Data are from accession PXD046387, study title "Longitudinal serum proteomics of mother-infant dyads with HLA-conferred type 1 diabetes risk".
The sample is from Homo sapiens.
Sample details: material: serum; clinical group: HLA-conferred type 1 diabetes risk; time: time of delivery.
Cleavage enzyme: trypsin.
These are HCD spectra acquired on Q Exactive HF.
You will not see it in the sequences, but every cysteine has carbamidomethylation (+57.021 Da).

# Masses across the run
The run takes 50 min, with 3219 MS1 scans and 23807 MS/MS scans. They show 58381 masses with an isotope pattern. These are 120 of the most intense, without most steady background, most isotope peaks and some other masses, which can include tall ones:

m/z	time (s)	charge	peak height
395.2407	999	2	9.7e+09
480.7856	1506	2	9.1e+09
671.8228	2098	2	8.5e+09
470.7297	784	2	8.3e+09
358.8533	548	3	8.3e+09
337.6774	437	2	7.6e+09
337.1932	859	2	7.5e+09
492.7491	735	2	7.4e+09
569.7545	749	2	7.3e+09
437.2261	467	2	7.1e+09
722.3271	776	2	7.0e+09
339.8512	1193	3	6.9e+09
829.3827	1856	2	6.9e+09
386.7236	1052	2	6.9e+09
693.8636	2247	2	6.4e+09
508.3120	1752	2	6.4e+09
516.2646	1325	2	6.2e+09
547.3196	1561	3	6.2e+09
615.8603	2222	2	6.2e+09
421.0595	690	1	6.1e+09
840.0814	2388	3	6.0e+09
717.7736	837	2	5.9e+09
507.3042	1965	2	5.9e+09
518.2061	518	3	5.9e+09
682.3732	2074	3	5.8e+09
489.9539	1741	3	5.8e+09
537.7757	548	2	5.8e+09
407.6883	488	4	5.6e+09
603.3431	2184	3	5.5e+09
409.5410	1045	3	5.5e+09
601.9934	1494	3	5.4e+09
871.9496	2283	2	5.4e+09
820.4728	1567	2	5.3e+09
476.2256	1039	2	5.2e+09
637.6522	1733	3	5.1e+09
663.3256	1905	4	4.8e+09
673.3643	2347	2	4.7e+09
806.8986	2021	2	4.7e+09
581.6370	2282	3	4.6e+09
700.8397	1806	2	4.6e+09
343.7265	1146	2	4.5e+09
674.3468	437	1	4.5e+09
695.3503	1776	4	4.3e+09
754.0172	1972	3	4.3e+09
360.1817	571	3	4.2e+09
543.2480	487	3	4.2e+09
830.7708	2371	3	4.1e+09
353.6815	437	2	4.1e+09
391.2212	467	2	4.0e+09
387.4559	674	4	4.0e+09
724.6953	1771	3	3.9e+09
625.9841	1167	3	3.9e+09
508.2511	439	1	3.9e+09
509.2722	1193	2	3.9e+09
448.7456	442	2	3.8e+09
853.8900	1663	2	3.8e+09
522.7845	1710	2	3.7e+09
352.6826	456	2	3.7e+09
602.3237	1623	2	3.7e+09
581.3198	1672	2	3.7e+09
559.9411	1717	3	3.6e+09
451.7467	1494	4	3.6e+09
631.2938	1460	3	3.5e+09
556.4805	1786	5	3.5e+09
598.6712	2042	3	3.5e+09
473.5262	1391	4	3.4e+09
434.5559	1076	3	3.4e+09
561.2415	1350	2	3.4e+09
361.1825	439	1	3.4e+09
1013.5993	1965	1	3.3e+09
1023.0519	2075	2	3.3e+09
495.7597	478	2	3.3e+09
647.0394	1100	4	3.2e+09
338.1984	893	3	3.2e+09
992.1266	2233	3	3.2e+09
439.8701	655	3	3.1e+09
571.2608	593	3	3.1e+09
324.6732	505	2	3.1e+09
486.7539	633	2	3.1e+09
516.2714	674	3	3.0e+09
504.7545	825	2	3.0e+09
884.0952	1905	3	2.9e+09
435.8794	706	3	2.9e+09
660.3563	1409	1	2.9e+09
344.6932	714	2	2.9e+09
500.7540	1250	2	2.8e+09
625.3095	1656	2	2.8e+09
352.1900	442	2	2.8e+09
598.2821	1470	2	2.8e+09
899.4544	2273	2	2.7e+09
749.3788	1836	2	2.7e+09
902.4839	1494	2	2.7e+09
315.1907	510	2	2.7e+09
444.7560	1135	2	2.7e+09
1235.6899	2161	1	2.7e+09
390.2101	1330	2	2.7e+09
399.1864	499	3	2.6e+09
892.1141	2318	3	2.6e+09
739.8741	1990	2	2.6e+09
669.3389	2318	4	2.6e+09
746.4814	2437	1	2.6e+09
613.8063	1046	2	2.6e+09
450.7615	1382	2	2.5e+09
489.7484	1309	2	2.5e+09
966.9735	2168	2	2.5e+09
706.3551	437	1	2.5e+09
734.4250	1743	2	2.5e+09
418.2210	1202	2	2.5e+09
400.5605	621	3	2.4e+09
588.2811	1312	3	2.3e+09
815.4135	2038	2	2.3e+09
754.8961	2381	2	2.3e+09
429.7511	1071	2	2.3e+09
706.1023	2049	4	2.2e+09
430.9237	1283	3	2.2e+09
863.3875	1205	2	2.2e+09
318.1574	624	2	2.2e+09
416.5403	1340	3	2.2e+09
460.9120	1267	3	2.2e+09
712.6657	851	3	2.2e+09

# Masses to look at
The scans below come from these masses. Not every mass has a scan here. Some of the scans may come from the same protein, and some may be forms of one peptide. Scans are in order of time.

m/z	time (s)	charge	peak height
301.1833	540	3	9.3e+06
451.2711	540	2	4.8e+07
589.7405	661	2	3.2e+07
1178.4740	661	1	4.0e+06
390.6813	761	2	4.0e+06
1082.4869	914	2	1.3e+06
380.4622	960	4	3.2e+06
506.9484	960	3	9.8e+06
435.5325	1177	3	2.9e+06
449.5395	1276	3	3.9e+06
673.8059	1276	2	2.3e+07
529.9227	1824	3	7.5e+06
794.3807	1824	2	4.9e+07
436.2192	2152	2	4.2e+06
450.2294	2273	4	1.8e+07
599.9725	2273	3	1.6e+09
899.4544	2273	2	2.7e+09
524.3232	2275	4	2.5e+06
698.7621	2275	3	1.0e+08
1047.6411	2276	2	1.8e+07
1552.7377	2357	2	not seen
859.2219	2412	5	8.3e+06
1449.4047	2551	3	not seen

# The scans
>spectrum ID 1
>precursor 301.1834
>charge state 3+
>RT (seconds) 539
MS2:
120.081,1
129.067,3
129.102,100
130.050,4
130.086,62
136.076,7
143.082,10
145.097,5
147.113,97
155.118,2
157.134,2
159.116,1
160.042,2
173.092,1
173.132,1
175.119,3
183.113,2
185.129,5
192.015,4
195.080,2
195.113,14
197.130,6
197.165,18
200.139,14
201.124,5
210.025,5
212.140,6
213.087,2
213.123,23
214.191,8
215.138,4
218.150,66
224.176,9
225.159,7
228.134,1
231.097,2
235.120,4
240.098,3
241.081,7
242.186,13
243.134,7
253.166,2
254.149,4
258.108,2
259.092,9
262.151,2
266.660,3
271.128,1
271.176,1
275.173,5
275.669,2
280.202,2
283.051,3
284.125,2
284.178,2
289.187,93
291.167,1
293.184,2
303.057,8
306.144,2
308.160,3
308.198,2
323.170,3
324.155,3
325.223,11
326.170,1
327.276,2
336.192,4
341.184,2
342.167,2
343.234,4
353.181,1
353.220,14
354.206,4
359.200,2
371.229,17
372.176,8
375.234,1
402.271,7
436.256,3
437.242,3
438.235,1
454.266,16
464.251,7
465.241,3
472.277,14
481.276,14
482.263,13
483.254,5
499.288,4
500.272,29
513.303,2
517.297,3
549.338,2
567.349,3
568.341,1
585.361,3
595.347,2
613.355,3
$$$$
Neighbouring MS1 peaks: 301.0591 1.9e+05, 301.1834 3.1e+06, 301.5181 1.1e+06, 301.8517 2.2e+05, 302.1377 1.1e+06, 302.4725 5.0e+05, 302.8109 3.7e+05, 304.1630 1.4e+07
Hits:
* KIEEIAAK - 99%
Protein: Complement C5 (C5, P01031)
Matched peaks: 129.102 y1-H2O, 147.113 y1, 289.187 y3, 218.150 y2, 130.086 y1-NH3, 500.272 b4, 371.229 b3, 353.220 b3-H2O, 472.277 a4, 200.139 y2-H2O, 242.186 b2, 482.263 b4-H2O, 143.082 int AA, 259.092 int EE, 224.176 b2-H2O, 214.191 a2, 372.176 int IEE, 243.134 int IE, 241.081 int EE-H2O, 225.159 b2-NH3, 402.271 y4, 185.129 int IA, 201.124 y2-NH3, 145.097 y3^2, 215.138 int IE-CO, 343.234 a3, 354.206 b3-NH3, 585.361 a5, 613.355 b5, 231.097 int EE-CO, 595.347 b5-H2O, 513.303 y5-H2O, 157.134 int IA-CO, 271.176 y3-H2O

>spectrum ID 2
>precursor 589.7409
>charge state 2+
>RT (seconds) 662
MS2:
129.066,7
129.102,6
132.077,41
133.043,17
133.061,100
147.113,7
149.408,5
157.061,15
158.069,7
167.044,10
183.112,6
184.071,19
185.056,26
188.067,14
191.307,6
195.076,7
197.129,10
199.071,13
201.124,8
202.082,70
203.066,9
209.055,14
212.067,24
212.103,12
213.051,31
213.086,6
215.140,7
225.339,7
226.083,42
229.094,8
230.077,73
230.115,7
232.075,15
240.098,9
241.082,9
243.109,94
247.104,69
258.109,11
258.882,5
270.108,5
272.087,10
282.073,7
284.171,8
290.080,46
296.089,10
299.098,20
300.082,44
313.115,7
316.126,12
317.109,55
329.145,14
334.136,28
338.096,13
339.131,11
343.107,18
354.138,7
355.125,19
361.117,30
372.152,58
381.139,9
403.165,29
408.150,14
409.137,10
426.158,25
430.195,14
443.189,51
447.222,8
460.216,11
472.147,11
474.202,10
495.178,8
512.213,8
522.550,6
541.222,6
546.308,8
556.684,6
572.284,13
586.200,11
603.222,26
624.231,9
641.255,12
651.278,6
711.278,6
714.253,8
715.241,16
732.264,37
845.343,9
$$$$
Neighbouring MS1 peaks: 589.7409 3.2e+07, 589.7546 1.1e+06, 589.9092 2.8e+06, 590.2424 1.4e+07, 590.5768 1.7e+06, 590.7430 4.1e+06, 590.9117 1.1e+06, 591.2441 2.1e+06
Hits:
* NQEACELSNN - 99%
Protein: Apolipoprotein M (APOM, O95445)
Matched peaks: 133.061 y1, 243.109 b2, 230.077 y2-NH3, 202.082 int SN, 247.104 y2, 372.152 b3, 317.109 y3-NH3, 443.189 b4, 290.080 int CE, 226.083 b2-NH3, 732.264 b6, 361.117 int EAC, 403.165 int CEL, 334.136 y3, 603.222 b5, 426.158 b4-NH3, 355.125 b3-NH3, 184.071 int SN-H2O, 343.107 int EAC-H2O, 133.043 imm C(cam), 715.241 b6-NH3, 232.075 int AC, 329.145 int QEA, 430.195 y4-NH3, 316.126 y3-H2O, 258.109 int QE, 474.202 int ACEL, 240.098 int QE-H2O, 845.343 b7, 714.253 b6-H2O, 229.094 y2-H2O, 447.222 y4, 201.124 int LS, 230.115 int QE-CO, 354.138 b3-H2O, 183.112 int LS-H2O

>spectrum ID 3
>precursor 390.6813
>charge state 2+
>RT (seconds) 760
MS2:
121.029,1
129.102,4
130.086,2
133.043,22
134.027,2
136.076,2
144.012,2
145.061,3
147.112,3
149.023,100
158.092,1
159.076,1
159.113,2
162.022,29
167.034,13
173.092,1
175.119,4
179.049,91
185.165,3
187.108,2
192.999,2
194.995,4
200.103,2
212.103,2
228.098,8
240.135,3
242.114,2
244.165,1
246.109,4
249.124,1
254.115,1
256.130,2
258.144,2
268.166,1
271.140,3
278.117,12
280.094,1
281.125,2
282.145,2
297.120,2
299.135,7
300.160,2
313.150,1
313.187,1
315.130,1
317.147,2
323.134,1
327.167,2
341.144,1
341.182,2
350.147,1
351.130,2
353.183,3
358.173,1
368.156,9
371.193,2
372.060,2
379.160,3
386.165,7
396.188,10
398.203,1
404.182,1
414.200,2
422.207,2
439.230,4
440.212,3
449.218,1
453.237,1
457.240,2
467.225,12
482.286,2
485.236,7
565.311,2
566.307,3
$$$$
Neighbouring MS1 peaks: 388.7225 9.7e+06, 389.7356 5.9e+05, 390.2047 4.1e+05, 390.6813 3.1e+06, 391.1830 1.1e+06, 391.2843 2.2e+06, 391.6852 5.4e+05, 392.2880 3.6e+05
Hits:
* SGTASVVC - 99%
Protein: Immunoglobulin kappa light chain (P0DOX7) (or a close relative)
Matched peaks: 179.049 y1, 133.043 imm C(cam), 278.117 y2, 228.098 b3-H2O, 299.135 b4-H2O, 485.236 b6-H2O, 386.165 b5-H2O, 246.109 b3, 240.135 int ASV-H2O, 145.061 b2, 317.147 b4, 258.144 int ASV, 404.182 b5

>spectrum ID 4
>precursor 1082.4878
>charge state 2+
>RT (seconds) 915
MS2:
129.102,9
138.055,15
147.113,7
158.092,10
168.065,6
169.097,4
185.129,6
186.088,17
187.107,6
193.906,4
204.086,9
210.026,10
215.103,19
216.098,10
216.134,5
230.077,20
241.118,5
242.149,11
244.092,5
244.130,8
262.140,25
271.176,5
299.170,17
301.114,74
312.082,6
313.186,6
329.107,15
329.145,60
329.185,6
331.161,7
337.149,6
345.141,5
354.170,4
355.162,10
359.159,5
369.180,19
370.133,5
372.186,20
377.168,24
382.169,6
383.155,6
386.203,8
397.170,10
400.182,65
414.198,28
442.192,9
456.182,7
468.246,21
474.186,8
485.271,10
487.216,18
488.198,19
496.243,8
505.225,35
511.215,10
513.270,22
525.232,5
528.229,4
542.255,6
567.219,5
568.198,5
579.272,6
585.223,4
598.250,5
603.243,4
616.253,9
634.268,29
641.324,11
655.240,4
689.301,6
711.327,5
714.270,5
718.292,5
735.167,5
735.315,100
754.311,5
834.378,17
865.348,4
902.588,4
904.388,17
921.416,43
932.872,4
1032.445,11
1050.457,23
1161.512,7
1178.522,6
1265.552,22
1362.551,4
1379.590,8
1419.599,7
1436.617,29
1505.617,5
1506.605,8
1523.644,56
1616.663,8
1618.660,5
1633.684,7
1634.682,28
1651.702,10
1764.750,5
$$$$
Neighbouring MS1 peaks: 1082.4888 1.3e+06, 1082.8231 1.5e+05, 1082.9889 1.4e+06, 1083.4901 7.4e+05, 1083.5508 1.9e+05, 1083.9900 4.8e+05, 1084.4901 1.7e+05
Hits:
* VDNALQSGNSQESVTEQDS[Formyl]K - 90%
Protein: Immunoglobulin kappa light chain (P0DOX7) (or a close relative)
Matched peaks: 735.315 y6, 301.114 int DNA, 400.182 b4, 329.145 b3, 1523.644 y14, 921.416 y8, 505.225 y4, 1436.617 y13, 634.268 y5, 1634.682 y15-NH3, 414.198 int DNAL, 262.140 y2, 377.168 y3, 1050.457 y9, 1265.552 y11, 513.270 b5, 372.186 a4, 230.077 int DN, 488.198 y4-NH3, 215.103 b2, 487.216 y4-H2O, 186.088 int NA, 904.388 y8-NH3, 834.378 y7, 299.170 int NAL, 242.149 int LQ, 1032.445 y9-H2O, 641.324 b6, 216.098 int QS, 158.092 int NA-CO, 1651.702 y15, 485.271 a5, 129.102 y1-H2O, 616.253 y5-H2O, 1379.590 y12, 474.186 int TEQD, 244.130 y2-H2O, 496.243 b5-NH3, 386.203 int LQSG, 1506.605 y14-NH3, 1633.684 y15-H2O, 147.113 y1, 1178.522 y10, 187.107 a2, 185.129 int AL, 383.155 b4-NH3, 313.186 int ALQ, 382.169 b4-H2O, 718.292 y6-NH3, 711.327 b7-NH3, 359.159 y3-H2O, 345.141 int SQE, 244.092 int QD

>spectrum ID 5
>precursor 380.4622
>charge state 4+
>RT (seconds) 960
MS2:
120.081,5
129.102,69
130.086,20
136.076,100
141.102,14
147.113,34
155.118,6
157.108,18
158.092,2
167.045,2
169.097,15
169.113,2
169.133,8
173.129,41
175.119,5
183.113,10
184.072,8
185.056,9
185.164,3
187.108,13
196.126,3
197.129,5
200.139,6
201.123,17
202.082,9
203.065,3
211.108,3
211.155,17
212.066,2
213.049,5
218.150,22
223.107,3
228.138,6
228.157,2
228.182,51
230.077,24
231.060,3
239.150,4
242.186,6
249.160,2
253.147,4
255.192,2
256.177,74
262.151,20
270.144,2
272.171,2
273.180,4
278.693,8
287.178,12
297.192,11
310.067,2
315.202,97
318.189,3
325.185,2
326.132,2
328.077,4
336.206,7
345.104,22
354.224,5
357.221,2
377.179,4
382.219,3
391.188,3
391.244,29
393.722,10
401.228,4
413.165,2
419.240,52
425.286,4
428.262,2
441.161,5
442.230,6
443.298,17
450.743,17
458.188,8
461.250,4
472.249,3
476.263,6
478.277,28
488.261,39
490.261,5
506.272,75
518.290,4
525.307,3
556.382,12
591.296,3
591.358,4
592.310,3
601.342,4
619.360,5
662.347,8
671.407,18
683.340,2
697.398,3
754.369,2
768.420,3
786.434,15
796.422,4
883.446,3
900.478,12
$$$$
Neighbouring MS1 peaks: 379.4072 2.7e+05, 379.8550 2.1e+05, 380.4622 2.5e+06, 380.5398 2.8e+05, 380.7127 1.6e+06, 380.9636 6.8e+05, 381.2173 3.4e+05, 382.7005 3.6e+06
Hits:
* RVYSLNDDLKPAK - 99%
Protein: Complement C5 (C5, P01031)
Matched peaks: 136.076 imm Y, 315.202 y3, 506.272 b4, 256.177 b2, 129.102 y1-H2O, 419.240 b3, 228.182 a2, 488.261 b4-H2O, 147.113 y1, 391.244 a3, 478.277 a4, 230.077 int ND, 345.104 int NDD, 218.150 y2, 130.086 y1-NH3, 671.407 y6, 443.298 y4, 450.743 y8^2, 201.123 y2-NH3, 786.434 y7, 169.097 int PA, 141.102 int PA-CO, 556.382 y5, 900.478 y8, 297.192 y3-H2O, 393.722 y7^2, 202.082 int ND-CO, 278.693 y5^2, 458.188 int LNDD, 336.206 y6^2, 442.230 y8-NH3^2, 242.186 int LK, 200.139 y2-H2O, 619.360 b5, 120.081 b2-NH3^2, 425.286 y4-H2O, 591.358 a5, 239.150 b2-NH3, 401.228 b3-H2O, 601.342 b5-H2O, 231.060 int DD, 883.446 y8-NH3, 203.065 int DD-CO, 768.420 y7-H2O

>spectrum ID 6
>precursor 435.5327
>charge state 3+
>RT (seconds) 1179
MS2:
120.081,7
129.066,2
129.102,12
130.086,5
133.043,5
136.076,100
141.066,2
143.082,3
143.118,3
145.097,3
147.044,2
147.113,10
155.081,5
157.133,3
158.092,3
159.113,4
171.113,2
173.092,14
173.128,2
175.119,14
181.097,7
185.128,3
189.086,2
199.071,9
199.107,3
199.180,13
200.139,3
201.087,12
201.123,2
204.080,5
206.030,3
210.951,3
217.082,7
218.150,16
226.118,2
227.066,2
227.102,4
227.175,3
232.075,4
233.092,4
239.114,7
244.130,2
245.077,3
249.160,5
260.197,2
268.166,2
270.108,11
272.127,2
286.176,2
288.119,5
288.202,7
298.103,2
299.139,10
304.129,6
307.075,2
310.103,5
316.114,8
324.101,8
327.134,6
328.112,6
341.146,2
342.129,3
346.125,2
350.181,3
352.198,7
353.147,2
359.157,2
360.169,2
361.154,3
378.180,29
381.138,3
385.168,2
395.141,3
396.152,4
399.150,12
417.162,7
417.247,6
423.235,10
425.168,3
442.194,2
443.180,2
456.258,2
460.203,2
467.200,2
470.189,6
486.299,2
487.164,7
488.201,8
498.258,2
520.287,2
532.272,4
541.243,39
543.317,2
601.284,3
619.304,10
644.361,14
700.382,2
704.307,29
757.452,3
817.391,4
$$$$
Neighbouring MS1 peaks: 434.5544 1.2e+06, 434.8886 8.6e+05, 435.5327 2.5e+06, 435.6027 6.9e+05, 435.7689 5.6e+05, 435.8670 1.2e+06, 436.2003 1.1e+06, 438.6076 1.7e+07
Hits:
* AEDTALYYCAK - 99%
Protein: Immunoglobulin heavy variable 3-43D (IGHV3-43D, P0DP04) (or a close relative)
Matched peaks: 136.076 imm Y, 541.243 y4, 704.307 y5, 378.180 y3, 218.150 y2, 173.092 a2, 201.087 b2, 399.150 b4-H2O, 129.102 y1-H2O, 147.113 y1, 299.139 int YY-CO, 199.071 int DT-H2O, 488.201 b5, 316.114 b3, 324.101 int YC, 487.164 int YYC, 217.082 int DT, 417.162 b4, 470.189 b5-H2O, 328.112 int EDT-H2O, 327.134 int YY, 288.119 a3, 130.086 y1-NH3, 133.043 imm C(cam), 204.080 int CA-CO, 232.075 int CA, 817.391 y6, 200.139 y2-H2O, 395.141 int YCA, 157.133 int AL-CO, 185.128 int AL, 245.077 int ED, 601.284 b6, 361.154 y3-NH3, 227.066 int ED-H2O, 189.086 int DT-CO, 346.125 int EDT, 460.203 a5, 360.169 y3-H2O, 201.123 y2-NH3, 268.166 int TAL-H2O, 298.103 b3-H2O, 286.176 int TAL
Likely also present: THLAPYSDELR (3+), giving 175.119 y1, 239.114 b2, 288.202 y2, 352.198 b3, 417.247 y3, 423.235 b4, 520.287 b5, 532.272 y4, 619.304 y5

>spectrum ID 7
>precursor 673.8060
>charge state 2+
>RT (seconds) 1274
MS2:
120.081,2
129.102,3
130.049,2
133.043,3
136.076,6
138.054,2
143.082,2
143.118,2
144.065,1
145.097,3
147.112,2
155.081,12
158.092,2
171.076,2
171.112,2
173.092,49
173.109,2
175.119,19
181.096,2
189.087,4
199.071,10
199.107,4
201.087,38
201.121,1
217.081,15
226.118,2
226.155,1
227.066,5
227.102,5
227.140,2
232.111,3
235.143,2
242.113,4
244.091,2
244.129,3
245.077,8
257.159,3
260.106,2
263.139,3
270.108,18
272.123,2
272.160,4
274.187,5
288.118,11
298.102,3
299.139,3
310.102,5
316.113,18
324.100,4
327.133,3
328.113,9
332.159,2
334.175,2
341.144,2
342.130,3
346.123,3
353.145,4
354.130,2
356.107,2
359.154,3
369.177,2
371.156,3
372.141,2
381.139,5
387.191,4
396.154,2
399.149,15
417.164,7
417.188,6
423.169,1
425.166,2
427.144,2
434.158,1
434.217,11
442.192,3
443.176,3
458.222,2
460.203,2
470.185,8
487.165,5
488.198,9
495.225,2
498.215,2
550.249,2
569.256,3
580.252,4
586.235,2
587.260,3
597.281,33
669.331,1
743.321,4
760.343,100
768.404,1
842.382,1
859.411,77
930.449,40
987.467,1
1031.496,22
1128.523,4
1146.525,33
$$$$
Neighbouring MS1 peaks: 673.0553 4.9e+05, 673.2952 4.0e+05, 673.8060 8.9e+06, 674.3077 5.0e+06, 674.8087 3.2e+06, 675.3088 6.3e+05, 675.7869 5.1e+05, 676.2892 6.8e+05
Hits:
* AEDTAVYYCVR - 99%
Protein: Probable non-functional immunoglobulin heavy variable 3-35 (IGHV3-35, A0A0C4DH35)
Matched peaks: 760.343 y5, 859.411 y6, 173.092 a2, 930.449 y7, 201.087 b2, 597.281 y4, 1146.525 y9, 1031.496 y8, 175.119 y1, 316.113 b3, 217.081 int DT, 399.149 b4-H2O, 434.217 y3, 288.118 a3, 199.071 int DT-H2O, 328.113 int EDT-H2O, 488.198 b5, 470.185 b5-H2O, 245.077 int ED, 417.164 b4, 417.188 y3-NH3, 136.076 imm Y, 227.066 int ED-H2O, 274.187 y2, 487.165 int YYC, 189.087 int DT-CO, 743.321 y5-NH3, 1128.523 y9-H2O, 580.252 y4-NH3, 324.100 int YC, 272.160 int TAV, 257.159 y2-NH3, 346.123 int EDT, 232.111 int CV-CO, 298.102 b3-H2O, 587.260 b6, 133.043 imm C(cam), 569.256 b6-H2O, 327.133 int YY, 299.139 int YY-CO, 263.139 int VY, 171.112 int AV, 460.203 a5, 260.106 int CV, 158.092 y1-NH3, 235.143 int VY-CO, 143.118 int AV-CO, 586.235 int VYYC, 334.175 int AVY, 423.169 int YCV, 842.382 y6-NH3

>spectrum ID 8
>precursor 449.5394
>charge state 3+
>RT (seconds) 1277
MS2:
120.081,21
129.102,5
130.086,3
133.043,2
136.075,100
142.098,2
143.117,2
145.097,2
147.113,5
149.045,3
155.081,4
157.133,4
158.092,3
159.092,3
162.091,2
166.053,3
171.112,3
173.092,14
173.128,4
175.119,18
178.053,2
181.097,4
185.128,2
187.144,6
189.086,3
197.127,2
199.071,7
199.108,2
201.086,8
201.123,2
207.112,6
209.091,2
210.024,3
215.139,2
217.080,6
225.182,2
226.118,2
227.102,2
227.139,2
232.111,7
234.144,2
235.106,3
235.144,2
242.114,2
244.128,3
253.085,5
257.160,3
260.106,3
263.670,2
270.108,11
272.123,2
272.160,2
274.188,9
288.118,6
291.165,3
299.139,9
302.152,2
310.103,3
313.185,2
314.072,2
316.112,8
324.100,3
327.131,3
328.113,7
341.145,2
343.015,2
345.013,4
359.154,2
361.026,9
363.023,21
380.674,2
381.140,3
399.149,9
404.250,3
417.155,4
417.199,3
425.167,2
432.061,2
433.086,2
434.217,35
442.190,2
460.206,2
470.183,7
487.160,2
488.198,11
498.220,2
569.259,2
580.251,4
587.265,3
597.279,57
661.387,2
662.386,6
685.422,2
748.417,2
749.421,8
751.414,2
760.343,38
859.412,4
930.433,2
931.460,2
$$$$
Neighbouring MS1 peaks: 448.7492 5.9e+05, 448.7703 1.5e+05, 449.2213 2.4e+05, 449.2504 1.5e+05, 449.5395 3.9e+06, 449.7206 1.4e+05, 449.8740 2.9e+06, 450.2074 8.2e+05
Same neutral mass as scan 7, in a different charge state and at about the same time. Recurring here: scan 7's b5, b6, y1, y2, y3, y4, y5 and y6.
Hits:
* AEDTAVYYCVR - 99%
Protein: Probable non-functional immunoglobulin heavy variable 3-35 (IGHV3-35, A0A0C4DH35)
Matched peaks: 136.075 imm Y, 597.279 y4, 760.343 y5, 434.217 y3, 175.119 y1, 173.092 a2, 488.198 b5, 274.188 y2, 399.149 b4-H2O, 299.139 y4^2, 201.086 b2, 316.112 b3, 199.071 int DT-H2O, 470.183 b5-H2O, 232.111 int CV-CO, 217.080 int DT, 288.118 a3, 417.155 b4, 859.412 y6, 580.251 y4-NH3, 327.131 int YY, 257.160 y2-NH3, 158.092 y1-NH3, 189.086 int DT-CO, 171.112 int AV, 587.265 b6, 324.100 int YC, 260.106 int CV, 272.160 int TAV, 460.206 a5, 380.674 y5^2, 487.160 int YYC, 143.117 int AV-CO, 133.043 imm C(cam), 569.259 b6-H2O

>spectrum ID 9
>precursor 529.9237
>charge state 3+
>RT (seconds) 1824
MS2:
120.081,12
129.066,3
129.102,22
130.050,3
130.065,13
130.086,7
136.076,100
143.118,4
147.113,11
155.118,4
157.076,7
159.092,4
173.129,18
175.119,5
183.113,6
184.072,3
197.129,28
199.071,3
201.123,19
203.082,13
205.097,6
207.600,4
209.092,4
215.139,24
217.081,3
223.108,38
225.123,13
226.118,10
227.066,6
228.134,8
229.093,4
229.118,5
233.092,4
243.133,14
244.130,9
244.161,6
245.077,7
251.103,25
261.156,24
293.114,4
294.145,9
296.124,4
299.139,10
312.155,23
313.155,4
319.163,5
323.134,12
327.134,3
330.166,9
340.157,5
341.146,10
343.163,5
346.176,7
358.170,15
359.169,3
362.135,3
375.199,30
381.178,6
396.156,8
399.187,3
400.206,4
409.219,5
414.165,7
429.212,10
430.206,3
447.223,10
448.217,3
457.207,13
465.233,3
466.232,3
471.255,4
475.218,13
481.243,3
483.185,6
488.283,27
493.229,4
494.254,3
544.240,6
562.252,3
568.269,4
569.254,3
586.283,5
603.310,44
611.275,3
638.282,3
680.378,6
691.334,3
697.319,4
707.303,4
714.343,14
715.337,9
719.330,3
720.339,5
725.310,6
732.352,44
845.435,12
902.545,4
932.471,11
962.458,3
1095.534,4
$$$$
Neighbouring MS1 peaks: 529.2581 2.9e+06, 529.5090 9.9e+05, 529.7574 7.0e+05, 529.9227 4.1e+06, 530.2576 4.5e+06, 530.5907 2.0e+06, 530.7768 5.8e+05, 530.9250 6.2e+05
Hits:
* ELSYYSLEDLNNK - 99%
Protein: Complement C5 (C5, P01031)
Matched peaks: 136.076 imm Y, 603.310 y5, 732.352 y6, 223.108 int SY-CO, 375.199 y3, 488.283 y4, 251.103 int SY, 215.139 a2, 261.156 y2, 312.155 b3-H2O, 129.102 y1-H2O, 201.123 int LS, 173.129 int LS-CO, 358.170 y3-NH3, 714.343 y6-H2O, 243.133 b2, 225.123 b2-H2O, 475.218 b4-H2O, 457.207 int DLNN, 845.435 y7, 147.113 y1, 932.471 y8, 299.139 int YY-CO, 244.130 y2-NH3, 330.166 b3, 228.134 int LN, 396.156 int SYY-H2O, 130.086 y1-NH3, 414.165 int SYY, 245.077 int ED, 227.066 int ED-H2O, 725.310 b6-H2O, 183.113 int LS-H2O, 586.283 y5-NH3, 229.118 int DL, 343.163 int DLN, 229.093 int NN, 493.229 b4, 233.092 int SY-H2O, 471.255 y4-NH3, 1095.534 y9, 327.134 int YY, 217.081 int ED-CO, 638.282 b5-H2O, 465.233 a4

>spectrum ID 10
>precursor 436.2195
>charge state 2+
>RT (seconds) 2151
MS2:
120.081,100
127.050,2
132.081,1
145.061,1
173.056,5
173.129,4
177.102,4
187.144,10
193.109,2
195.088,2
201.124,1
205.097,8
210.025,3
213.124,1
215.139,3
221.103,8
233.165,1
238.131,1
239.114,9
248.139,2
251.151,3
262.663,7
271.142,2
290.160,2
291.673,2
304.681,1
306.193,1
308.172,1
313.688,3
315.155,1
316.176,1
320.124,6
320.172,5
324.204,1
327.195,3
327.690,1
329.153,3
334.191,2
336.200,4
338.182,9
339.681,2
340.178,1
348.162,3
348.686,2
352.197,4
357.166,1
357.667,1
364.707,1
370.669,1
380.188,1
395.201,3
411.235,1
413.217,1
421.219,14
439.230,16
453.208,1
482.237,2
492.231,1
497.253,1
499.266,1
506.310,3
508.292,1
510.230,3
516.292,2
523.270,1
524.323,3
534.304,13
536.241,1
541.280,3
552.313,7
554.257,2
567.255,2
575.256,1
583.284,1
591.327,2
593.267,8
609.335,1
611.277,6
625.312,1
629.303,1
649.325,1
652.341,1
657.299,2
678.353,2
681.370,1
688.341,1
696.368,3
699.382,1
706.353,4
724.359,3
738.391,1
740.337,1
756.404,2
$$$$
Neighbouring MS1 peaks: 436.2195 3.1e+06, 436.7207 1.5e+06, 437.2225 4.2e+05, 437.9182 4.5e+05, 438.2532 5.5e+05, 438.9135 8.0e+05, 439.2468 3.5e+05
Hits: unidentified

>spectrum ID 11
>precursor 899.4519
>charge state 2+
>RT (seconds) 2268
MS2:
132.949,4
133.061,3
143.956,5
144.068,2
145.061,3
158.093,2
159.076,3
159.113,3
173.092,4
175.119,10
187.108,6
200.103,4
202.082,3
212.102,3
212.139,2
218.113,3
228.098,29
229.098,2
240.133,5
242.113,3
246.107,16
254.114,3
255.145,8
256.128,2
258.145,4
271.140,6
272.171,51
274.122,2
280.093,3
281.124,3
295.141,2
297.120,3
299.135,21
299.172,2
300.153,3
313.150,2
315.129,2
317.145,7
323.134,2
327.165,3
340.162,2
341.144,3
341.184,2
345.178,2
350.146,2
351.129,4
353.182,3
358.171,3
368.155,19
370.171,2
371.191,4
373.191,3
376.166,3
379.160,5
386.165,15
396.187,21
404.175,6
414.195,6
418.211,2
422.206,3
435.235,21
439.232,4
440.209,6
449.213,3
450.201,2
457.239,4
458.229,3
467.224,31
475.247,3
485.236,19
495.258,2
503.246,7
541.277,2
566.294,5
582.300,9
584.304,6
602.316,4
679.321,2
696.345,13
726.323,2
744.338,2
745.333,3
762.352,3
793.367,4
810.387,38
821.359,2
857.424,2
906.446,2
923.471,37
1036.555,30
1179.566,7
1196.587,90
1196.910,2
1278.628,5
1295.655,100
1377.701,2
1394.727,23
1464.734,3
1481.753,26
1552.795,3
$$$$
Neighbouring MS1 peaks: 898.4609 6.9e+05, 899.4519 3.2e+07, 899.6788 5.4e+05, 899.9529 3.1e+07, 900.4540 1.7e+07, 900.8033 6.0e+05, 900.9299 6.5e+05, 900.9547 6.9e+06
Compared with scan 3, the neutral mass is about 1017.54 Da heavier. Recurring here: scan 3's b2, b3, b4 and b5. Shifted by that mass: that scan's y1 to 1196.587 (y9 here), y2 to 1295.655 (y10 here).
Hits:
* SGTASVVCLLNNFYPR - 99%
Protein: Immunoglobulin kappa light chain (P0DOX7) (or a close relative)
Matched peaks: 1295.655 y10, 1196.587 y9, 272.171 y2, 810.387 y6, 923.471 y7, 1036.555 y8, 228.098 b3-H2O, 1481.753 y12, 1394.727 y11, 299.135 b4-H2O, 435.235 y3, 485.236 b6-H2O, 246.107 b3, 386.165 b5-H2O, 696.345 y5, 175.119 y1, 582.300 y4, 255.145 y2-NH3, 317.145 b4, 503.246 b6, 1179.566 y9-NH3, 584.304 b7-H2O, 404.175 b5, 187.108 int SV, 1278.628 y10-NH3, 240.133 int ASV-H2O, 793.367 y6-NH3, 173.092 int TA, 602.316 b7, 258.145 int ASV, 1552.795 y13, 373.191 int VCL, 159.076 int GT, 1464.734 y12-NH3, 218.113 a3, 159.113 int SV-CO, 475.247 a6, 145.061 b2, 274.122 int CL, 744.338 b8-H2O, 418.211 y3-NH3, 906.446 y7-NH3, 1377.701 y11-NH3, 679.321 y5-NH3, 158.093 y1-NH3, 857.424 b9-H2O

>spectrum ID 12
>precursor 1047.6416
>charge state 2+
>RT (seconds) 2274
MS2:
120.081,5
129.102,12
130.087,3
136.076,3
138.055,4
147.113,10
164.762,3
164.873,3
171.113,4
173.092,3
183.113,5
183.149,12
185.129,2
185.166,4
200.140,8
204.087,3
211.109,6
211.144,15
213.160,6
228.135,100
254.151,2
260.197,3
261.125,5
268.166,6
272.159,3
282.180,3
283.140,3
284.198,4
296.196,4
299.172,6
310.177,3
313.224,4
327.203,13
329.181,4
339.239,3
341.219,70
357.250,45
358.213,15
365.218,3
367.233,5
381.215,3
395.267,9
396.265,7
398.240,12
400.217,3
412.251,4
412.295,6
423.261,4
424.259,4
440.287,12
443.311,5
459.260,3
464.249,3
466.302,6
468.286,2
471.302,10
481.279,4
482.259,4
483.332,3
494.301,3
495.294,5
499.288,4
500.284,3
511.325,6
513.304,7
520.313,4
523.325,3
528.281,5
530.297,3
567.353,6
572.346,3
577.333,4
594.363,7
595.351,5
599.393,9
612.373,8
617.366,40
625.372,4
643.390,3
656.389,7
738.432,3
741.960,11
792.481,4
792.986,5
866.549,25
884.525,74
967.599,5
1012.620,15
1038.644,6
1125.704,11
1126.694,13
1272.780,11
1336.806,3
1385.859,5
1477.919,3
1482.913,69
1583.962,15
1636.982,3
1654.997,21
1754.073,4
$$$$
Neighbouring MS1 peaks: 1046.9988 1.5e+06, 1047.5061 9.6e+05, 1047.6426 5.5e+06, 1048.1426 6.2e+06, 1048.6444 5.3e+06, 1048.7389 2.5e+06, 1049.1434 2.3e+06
Hits:
* LNLVATPLFLKPGIPYPIK - 99%
Protein: Complement C5 (C5, P01031)
Matched peaks: 228.135 b2, 884.525 y8, 341.219 b3, 1482.913 y13, 357.250 y3, 617.366 y5, 1654.997 y15, 1583.962 y14, 358.213 int PLF, 1012.620 y9, 211.144 int PL, 327.203 int NLV, 183.149 int PL-CO, 398.240 int NLVA, 129.102 y1-H2O, 440.287 b4, 1125.704 y10, 741.960 y13^2, 1272.780 y11, 147.113 y1, 599.393 int PLFLK, 612.373 b6, 200.140 a2, 594.363 b6-H2O, 213.160 int LV, 412.295 a4, 511.325 b5, 211.109 b2-NH3, 268.166 int PGI, 1038.644 prec-H2O^2, 1385.859 y12, 595.351 b6-NH3, 261.125 int PY, 120.081 imm F, 528.281 int PGIPY, 792.986 y14^2 M+1, 185.166 int LV-CO, 792.481 y14^2, 520.313 y4, 1754.073 y16, 313.224 a3, 284.198 int LVA, 171.113 int VA, 423.261 b4-NH3, 136.076 imm Y, 173.092 int AT, 130.087 y1-NH3, 483.332 a5, 494.301 b5-NH3, 459.260 int TPLF, 339.239 y3-H2O, 260.197 y2, 272.159 int VAT, 1636.982 y15-H2O, 365.218 int PGIP, 1477.919 b14, 254.151 int VAT-H2O

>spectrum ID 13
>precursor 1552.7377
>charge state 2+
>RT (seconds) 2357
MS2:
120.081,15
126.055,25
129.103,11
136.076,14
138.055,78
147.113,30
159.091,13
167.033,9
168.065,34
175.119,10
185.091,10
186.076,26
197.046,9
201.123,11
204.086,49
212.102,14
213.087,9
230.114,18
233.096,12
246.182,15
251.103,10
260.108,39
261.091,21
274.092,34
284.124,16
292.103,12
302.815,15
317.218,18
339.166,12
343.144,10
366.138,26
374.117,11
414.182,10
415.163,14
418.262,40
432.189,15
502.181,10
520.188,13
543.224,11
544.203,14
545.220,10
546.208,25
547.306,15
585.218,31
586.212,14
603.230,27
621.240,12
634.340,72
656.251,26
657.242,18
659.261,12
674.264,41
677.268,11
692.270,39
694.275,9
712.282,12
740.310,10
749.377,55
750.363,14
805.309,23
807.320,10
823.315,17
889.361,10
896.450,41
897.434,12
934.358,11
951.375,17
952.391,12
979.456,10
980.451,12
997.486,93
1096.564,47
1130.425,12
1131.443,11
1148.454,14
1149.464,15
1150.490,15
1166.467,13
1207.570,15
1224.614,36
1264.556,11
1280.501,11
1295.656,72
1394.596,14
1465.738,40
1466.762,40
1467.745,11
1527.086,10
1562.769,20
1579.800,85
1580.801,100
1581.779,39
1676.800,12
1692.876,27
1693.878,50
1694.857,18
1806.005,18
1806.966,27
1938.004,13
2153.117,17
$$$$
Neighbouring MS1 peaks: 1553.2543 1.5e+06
Hits:
* EMMQTAMQNTMLIN[Deamidated]GIAQVTFDSETAVK picked at isotope +1 - 45%
* EMMQTAMQNTMLINGIAQVTFDSETAVK picked at isotope +2 - 45%
Protein: Complement C5 (C5, P01031)
Matched peaks under the best match: 1580.801 y15, 997.486 y9, 634.340 y6, 1295.656 y12, 749.377 y7, 1693.878 y16, 1096.564 y10, 674.264 b6-H2O, 896.450 y8, 1465.738 y14, 418.262 y4, 260.108 int MQ, 692.270 b6, 1224.614 y11, 147.113 y1, 603.230 b5-H2O, 1806.966 y17, 805.309 b7-H2O, 261.091 b2, 1562.769 y15-H2O, 317.218 y3, 230.114 int QT, 951.375 b8, 823.315 b7, 2153.117 y20, 1149.464 b10-H2O M+1, 246.182 y2, 432.189 int MQTA, 1207.570 y11-NH3, 547.306 y5, 120.081 imm F, 212.102 int QT-H2O, 1148.454 b10-H2O, 1938.004 y18, 1166.467 b10, 520.188 b4, 621.240 b5, 233.096 a2, 980.451 y9-NH3, 374.117 b3-H2O, 129.103 y1-H2O, 201.123 int VT, 1280.501 b11-NH3, 934.358 b8-NH3, 502.181 b4-H2O, 979.456 y9-H2O

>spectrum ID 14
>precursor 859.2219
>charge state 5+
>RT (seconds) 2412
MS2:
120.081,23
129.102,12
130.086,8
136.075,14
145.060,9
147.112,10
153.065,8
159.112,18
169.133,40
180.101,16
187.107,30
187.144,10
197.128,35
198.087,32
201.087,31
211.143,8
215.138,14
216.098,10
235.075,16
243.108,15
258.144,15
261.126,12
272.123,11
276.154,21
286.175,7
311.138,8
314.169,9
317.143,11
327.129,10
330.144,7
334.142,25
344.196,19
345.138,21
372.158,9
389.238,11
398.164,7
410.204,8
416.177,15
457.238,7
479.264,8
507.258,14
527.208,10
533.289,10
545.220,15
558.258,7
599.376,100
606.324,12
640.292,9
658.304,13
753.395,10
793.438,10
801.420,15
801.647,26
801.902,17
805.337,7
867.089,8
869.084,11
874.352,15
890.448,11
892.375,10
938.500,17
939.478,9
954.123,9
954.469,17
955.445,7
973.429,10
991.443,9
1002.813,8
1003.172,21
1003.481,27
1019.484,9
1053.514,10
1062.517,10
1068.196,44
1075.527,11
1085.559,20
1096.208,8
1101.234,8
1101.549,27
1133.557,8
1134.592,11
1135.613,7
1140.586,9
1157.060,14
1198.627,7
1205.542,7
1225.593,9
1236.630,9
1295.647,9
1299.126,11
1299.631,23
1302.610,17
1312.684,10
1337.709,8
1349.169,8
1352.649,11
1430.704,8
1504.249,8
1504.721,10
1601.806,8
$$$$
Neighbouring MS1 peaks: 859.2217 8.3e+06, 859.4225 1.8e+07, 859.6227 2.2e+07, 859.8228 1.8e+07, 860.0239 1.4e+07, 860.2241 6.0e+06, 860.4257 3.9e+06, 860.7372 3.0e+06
Hits:
* GSAEAELM[Oxidation]SVVPVFYVFHYLETGNHWNIFHSDPLIEK - 99%
Protein: Complement C5 (C5, P01031)
Matched peaks: 599.376 y5, 1068.196 y26^3, 169.133 int VP-CO, 197.128 int VP, 198.087 b3-H2O, 201.087 int AE, 187.107 int SV, 334.142 int M[Oxidation]SV, 1299.631 y21^2 M+1, 120.081 imm F, 276.154 y2, 345.138 b4, 1085.559 y9, 344.196 int PVF, 159.112 int SV-CO, 954.469 y16^2, 938.500 y8, 235.075 int M[Oxidation]S, 545.220 b6, 801.420 y7, 874.352 b9-H2O, 258.144 y2-H2O, 416.177 b5, 507.258 int PVFY, 136.075 imm Y, 1157.060 y19^2, 658.304 b7, 261.126 int LM[Oxidation], 606.324 int PVFYV, 129.102 y1-H2O, 1075.527 y18^2, 272.123 int AEA, 389.238 y3, 1299.126 y21^2, 317.143 a4, 216.098 b3, 973.429 b10-H2O, 147.112 y1, 1312.684 y11, 527.208 b6-H2O, 753.395 int PVFYVF, 327.129 b4-H2O, 892.375 b9, 314.169 int AEL, 1225.593 y20^2, 145.060 b2, 991.443 b10, 1295.647 y11-NH3, 640.292 b7-H2O, 130.086 y1-NH3, 410.204 int VFY, 1101.234 y27^3, 211.143 int PL, 1601.806 y26^2, 1002.813 y24^3, 311.138 int FY, 1198.627 y10, 805.337 b8, 398.164 b5-H2O, 286.175 int SVV

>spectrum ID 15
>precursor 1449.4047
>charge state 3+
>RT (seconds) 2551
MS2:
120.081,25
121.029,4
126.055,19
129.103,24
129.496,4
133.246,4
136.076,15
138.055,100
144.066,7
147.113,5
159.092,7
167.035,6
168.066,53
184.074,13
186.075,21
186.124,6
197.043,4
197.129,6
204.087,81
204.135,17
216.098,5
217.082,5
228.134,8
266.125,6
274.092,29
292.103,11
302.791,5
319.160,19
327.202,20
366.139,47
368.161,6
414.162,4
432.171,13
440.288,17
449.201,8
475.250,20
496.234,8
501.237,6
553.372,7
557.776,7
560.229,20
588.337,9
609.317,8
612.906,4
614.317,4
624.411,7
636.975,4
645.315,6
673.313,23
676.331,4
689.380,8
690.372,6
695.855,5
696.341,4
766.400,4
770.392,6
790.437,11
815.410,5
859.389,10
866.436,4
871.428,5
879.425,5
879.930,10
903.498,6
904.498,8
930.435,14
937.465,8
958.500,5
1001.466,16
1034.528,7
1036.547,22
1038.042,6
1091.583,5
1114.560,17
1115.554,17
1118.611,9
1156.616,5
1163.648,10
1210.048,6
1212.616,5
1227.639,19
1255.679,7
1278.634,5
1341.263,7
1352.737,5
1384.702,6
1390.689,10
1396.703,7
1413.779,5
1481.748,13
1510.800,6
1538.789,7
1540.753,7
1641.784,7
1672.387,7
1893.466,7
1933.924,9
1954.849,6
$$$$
Hits:
* M[Oxidation]FHQIWAALLYFYGIILNSIYQCPEHSQLTTLGVDGK picked at isotope +3 - 75%
* MFH[Oxidation]QIWAALLYFYGIILNSIYQCPEHSQLTTLGVDGK picked at isotope +3 - 10%
* something unlisted - 15%
Protein: Apolipoprotein M (APOM, O95445)
Matched peaks under the best match: 120.081 imm F, 129.103 y1-H2O, 673.313 b5, 475.250 y5, 560.229 b4, 1227.639 b10, 319.160 y3, 1115.554 b9 M+1, 204.135 y2, 1114.560 b9, 1001.466 b8, 136.076 imm Y, 930.435 b7, 1481.748 y14, 432.171 b3, 790.437 y8, 859.389 b6, 879.930 b14^2 M+1, 1390.689 b11, 1118.611 y11, 588.337 y6, 689.380 y7, 904.498 y9 M+1, 609.317 b5-CH4SO, 937.465 b8-CH4SO, 496.234 b4-CH4SO, 557.776 b9^2, 159.092 imm W, 1641.784 y15, 1255.679 y12, 186.124 y2-H2O, 368.161 int FYG, 1384.702 y13, 903.498 y9, 501.237 b8^2, 645.315 a5, 695.855 b11^2, 879.425 b14^2, 147.113 y1, 866.436 b7-CH4SO, 614.317 b10^2, 414.162 b3-H2O

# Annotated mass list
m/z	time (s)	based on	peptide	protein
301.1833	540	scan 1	KIEEIAAK	C5
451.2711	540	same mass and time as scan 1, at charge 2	KIEEIAAK	C5
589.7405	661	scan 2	NQEACELSNN	APOM
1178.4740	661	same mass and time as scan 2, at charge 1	NQEACELSNN	APOM
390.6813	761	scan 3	SGTASVVC	Immunoglobulin kappa light chain (P0DOX7) (or a close relative)
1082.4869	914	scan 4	VDNALQSGNSQESVTEQDS[Formyl]K	Immunoglobulin kappa light chain (P0DOX7) (or a close relative)
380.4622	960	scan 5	RVYSLNDDLKPAK	C5
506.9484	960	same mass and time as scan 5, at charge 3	RVYSLNDDLKPAK	C5
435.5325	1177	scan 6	AEDTALYYCAK	IGHV3-43D (or a close relative)
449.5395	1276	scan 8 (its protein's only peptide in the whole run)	AEDTAVYYCVR	IGHV3-35 (rests on one peptide)
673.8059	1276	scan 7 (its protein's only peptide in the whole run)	AEDTAVYYCVR	IGHV3-35 (rests on one peptide)
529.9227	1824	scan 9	ELSYYSLEDLNNK	C5
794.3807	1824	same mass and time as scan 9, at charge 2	ELSYYSLEDLNNK	C5
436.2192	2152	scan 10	unassigned	-
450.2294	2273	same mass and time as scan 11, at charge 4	SGTASVVCLLNNFYPR	Immunoglobulin kappa light chain (P0DOX7) (or a close relative)
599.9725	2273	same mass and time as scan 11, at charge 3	SGTASVVCLLNNFYPR	Immunoglobulin kappa light chain (P0DOX7) (or a close relative)
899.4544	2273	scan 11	SGTASVVCLLNNFYPR	Immunoglobulin kappa light chain (P0DOX7) (or a close relative)
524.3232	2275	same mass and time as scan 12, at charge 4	LNLVATPLFLKPGIPYPIK	C5
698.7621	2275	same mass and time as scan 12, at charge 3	LNLVATPLFLKPGIPYPIK	C5
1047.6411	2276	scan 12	LNLVATPLFLKPGIPYPIK	C5
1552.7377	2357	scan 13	EMMQTAMQNTMLIN[Deamidated]GIAQVTFDSETAVK picked at isotope +1 (uncertain)	C5
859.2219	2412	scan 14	GSAEAELM[Oxidation]SVVPVFYVFHYLETGNHWNIFHSDPLIEK	C5
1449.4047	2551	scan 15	M[Oxidation]FHQIWAALLYFYGIILNSIYQCPEHSQLTTLGVDGK picked at isotope +3 (site uncertain)	APOM

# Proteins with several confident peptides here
- Scans 1, 5, 9, 12, 13 and 14: 6 peptides of Complement C5 (C5, P01031). These scans cover residues 144-156, 281-321, 354-372, 682-689 and 1006-1042 of its 1676 residues.
- Scans 2 and 15: 2 peptides of Apolipoprotein M (APOM, O95445). These scans cover residues 1-37 and 179-188 of its 188 residues.
- Scans 3, 4 and 11: 3 peptides of Immunoglobulin kappa light chain (P0DOX7). These scans cover residues 127-142 and 150-169 of its 214 residues. Each could also come from a close relative.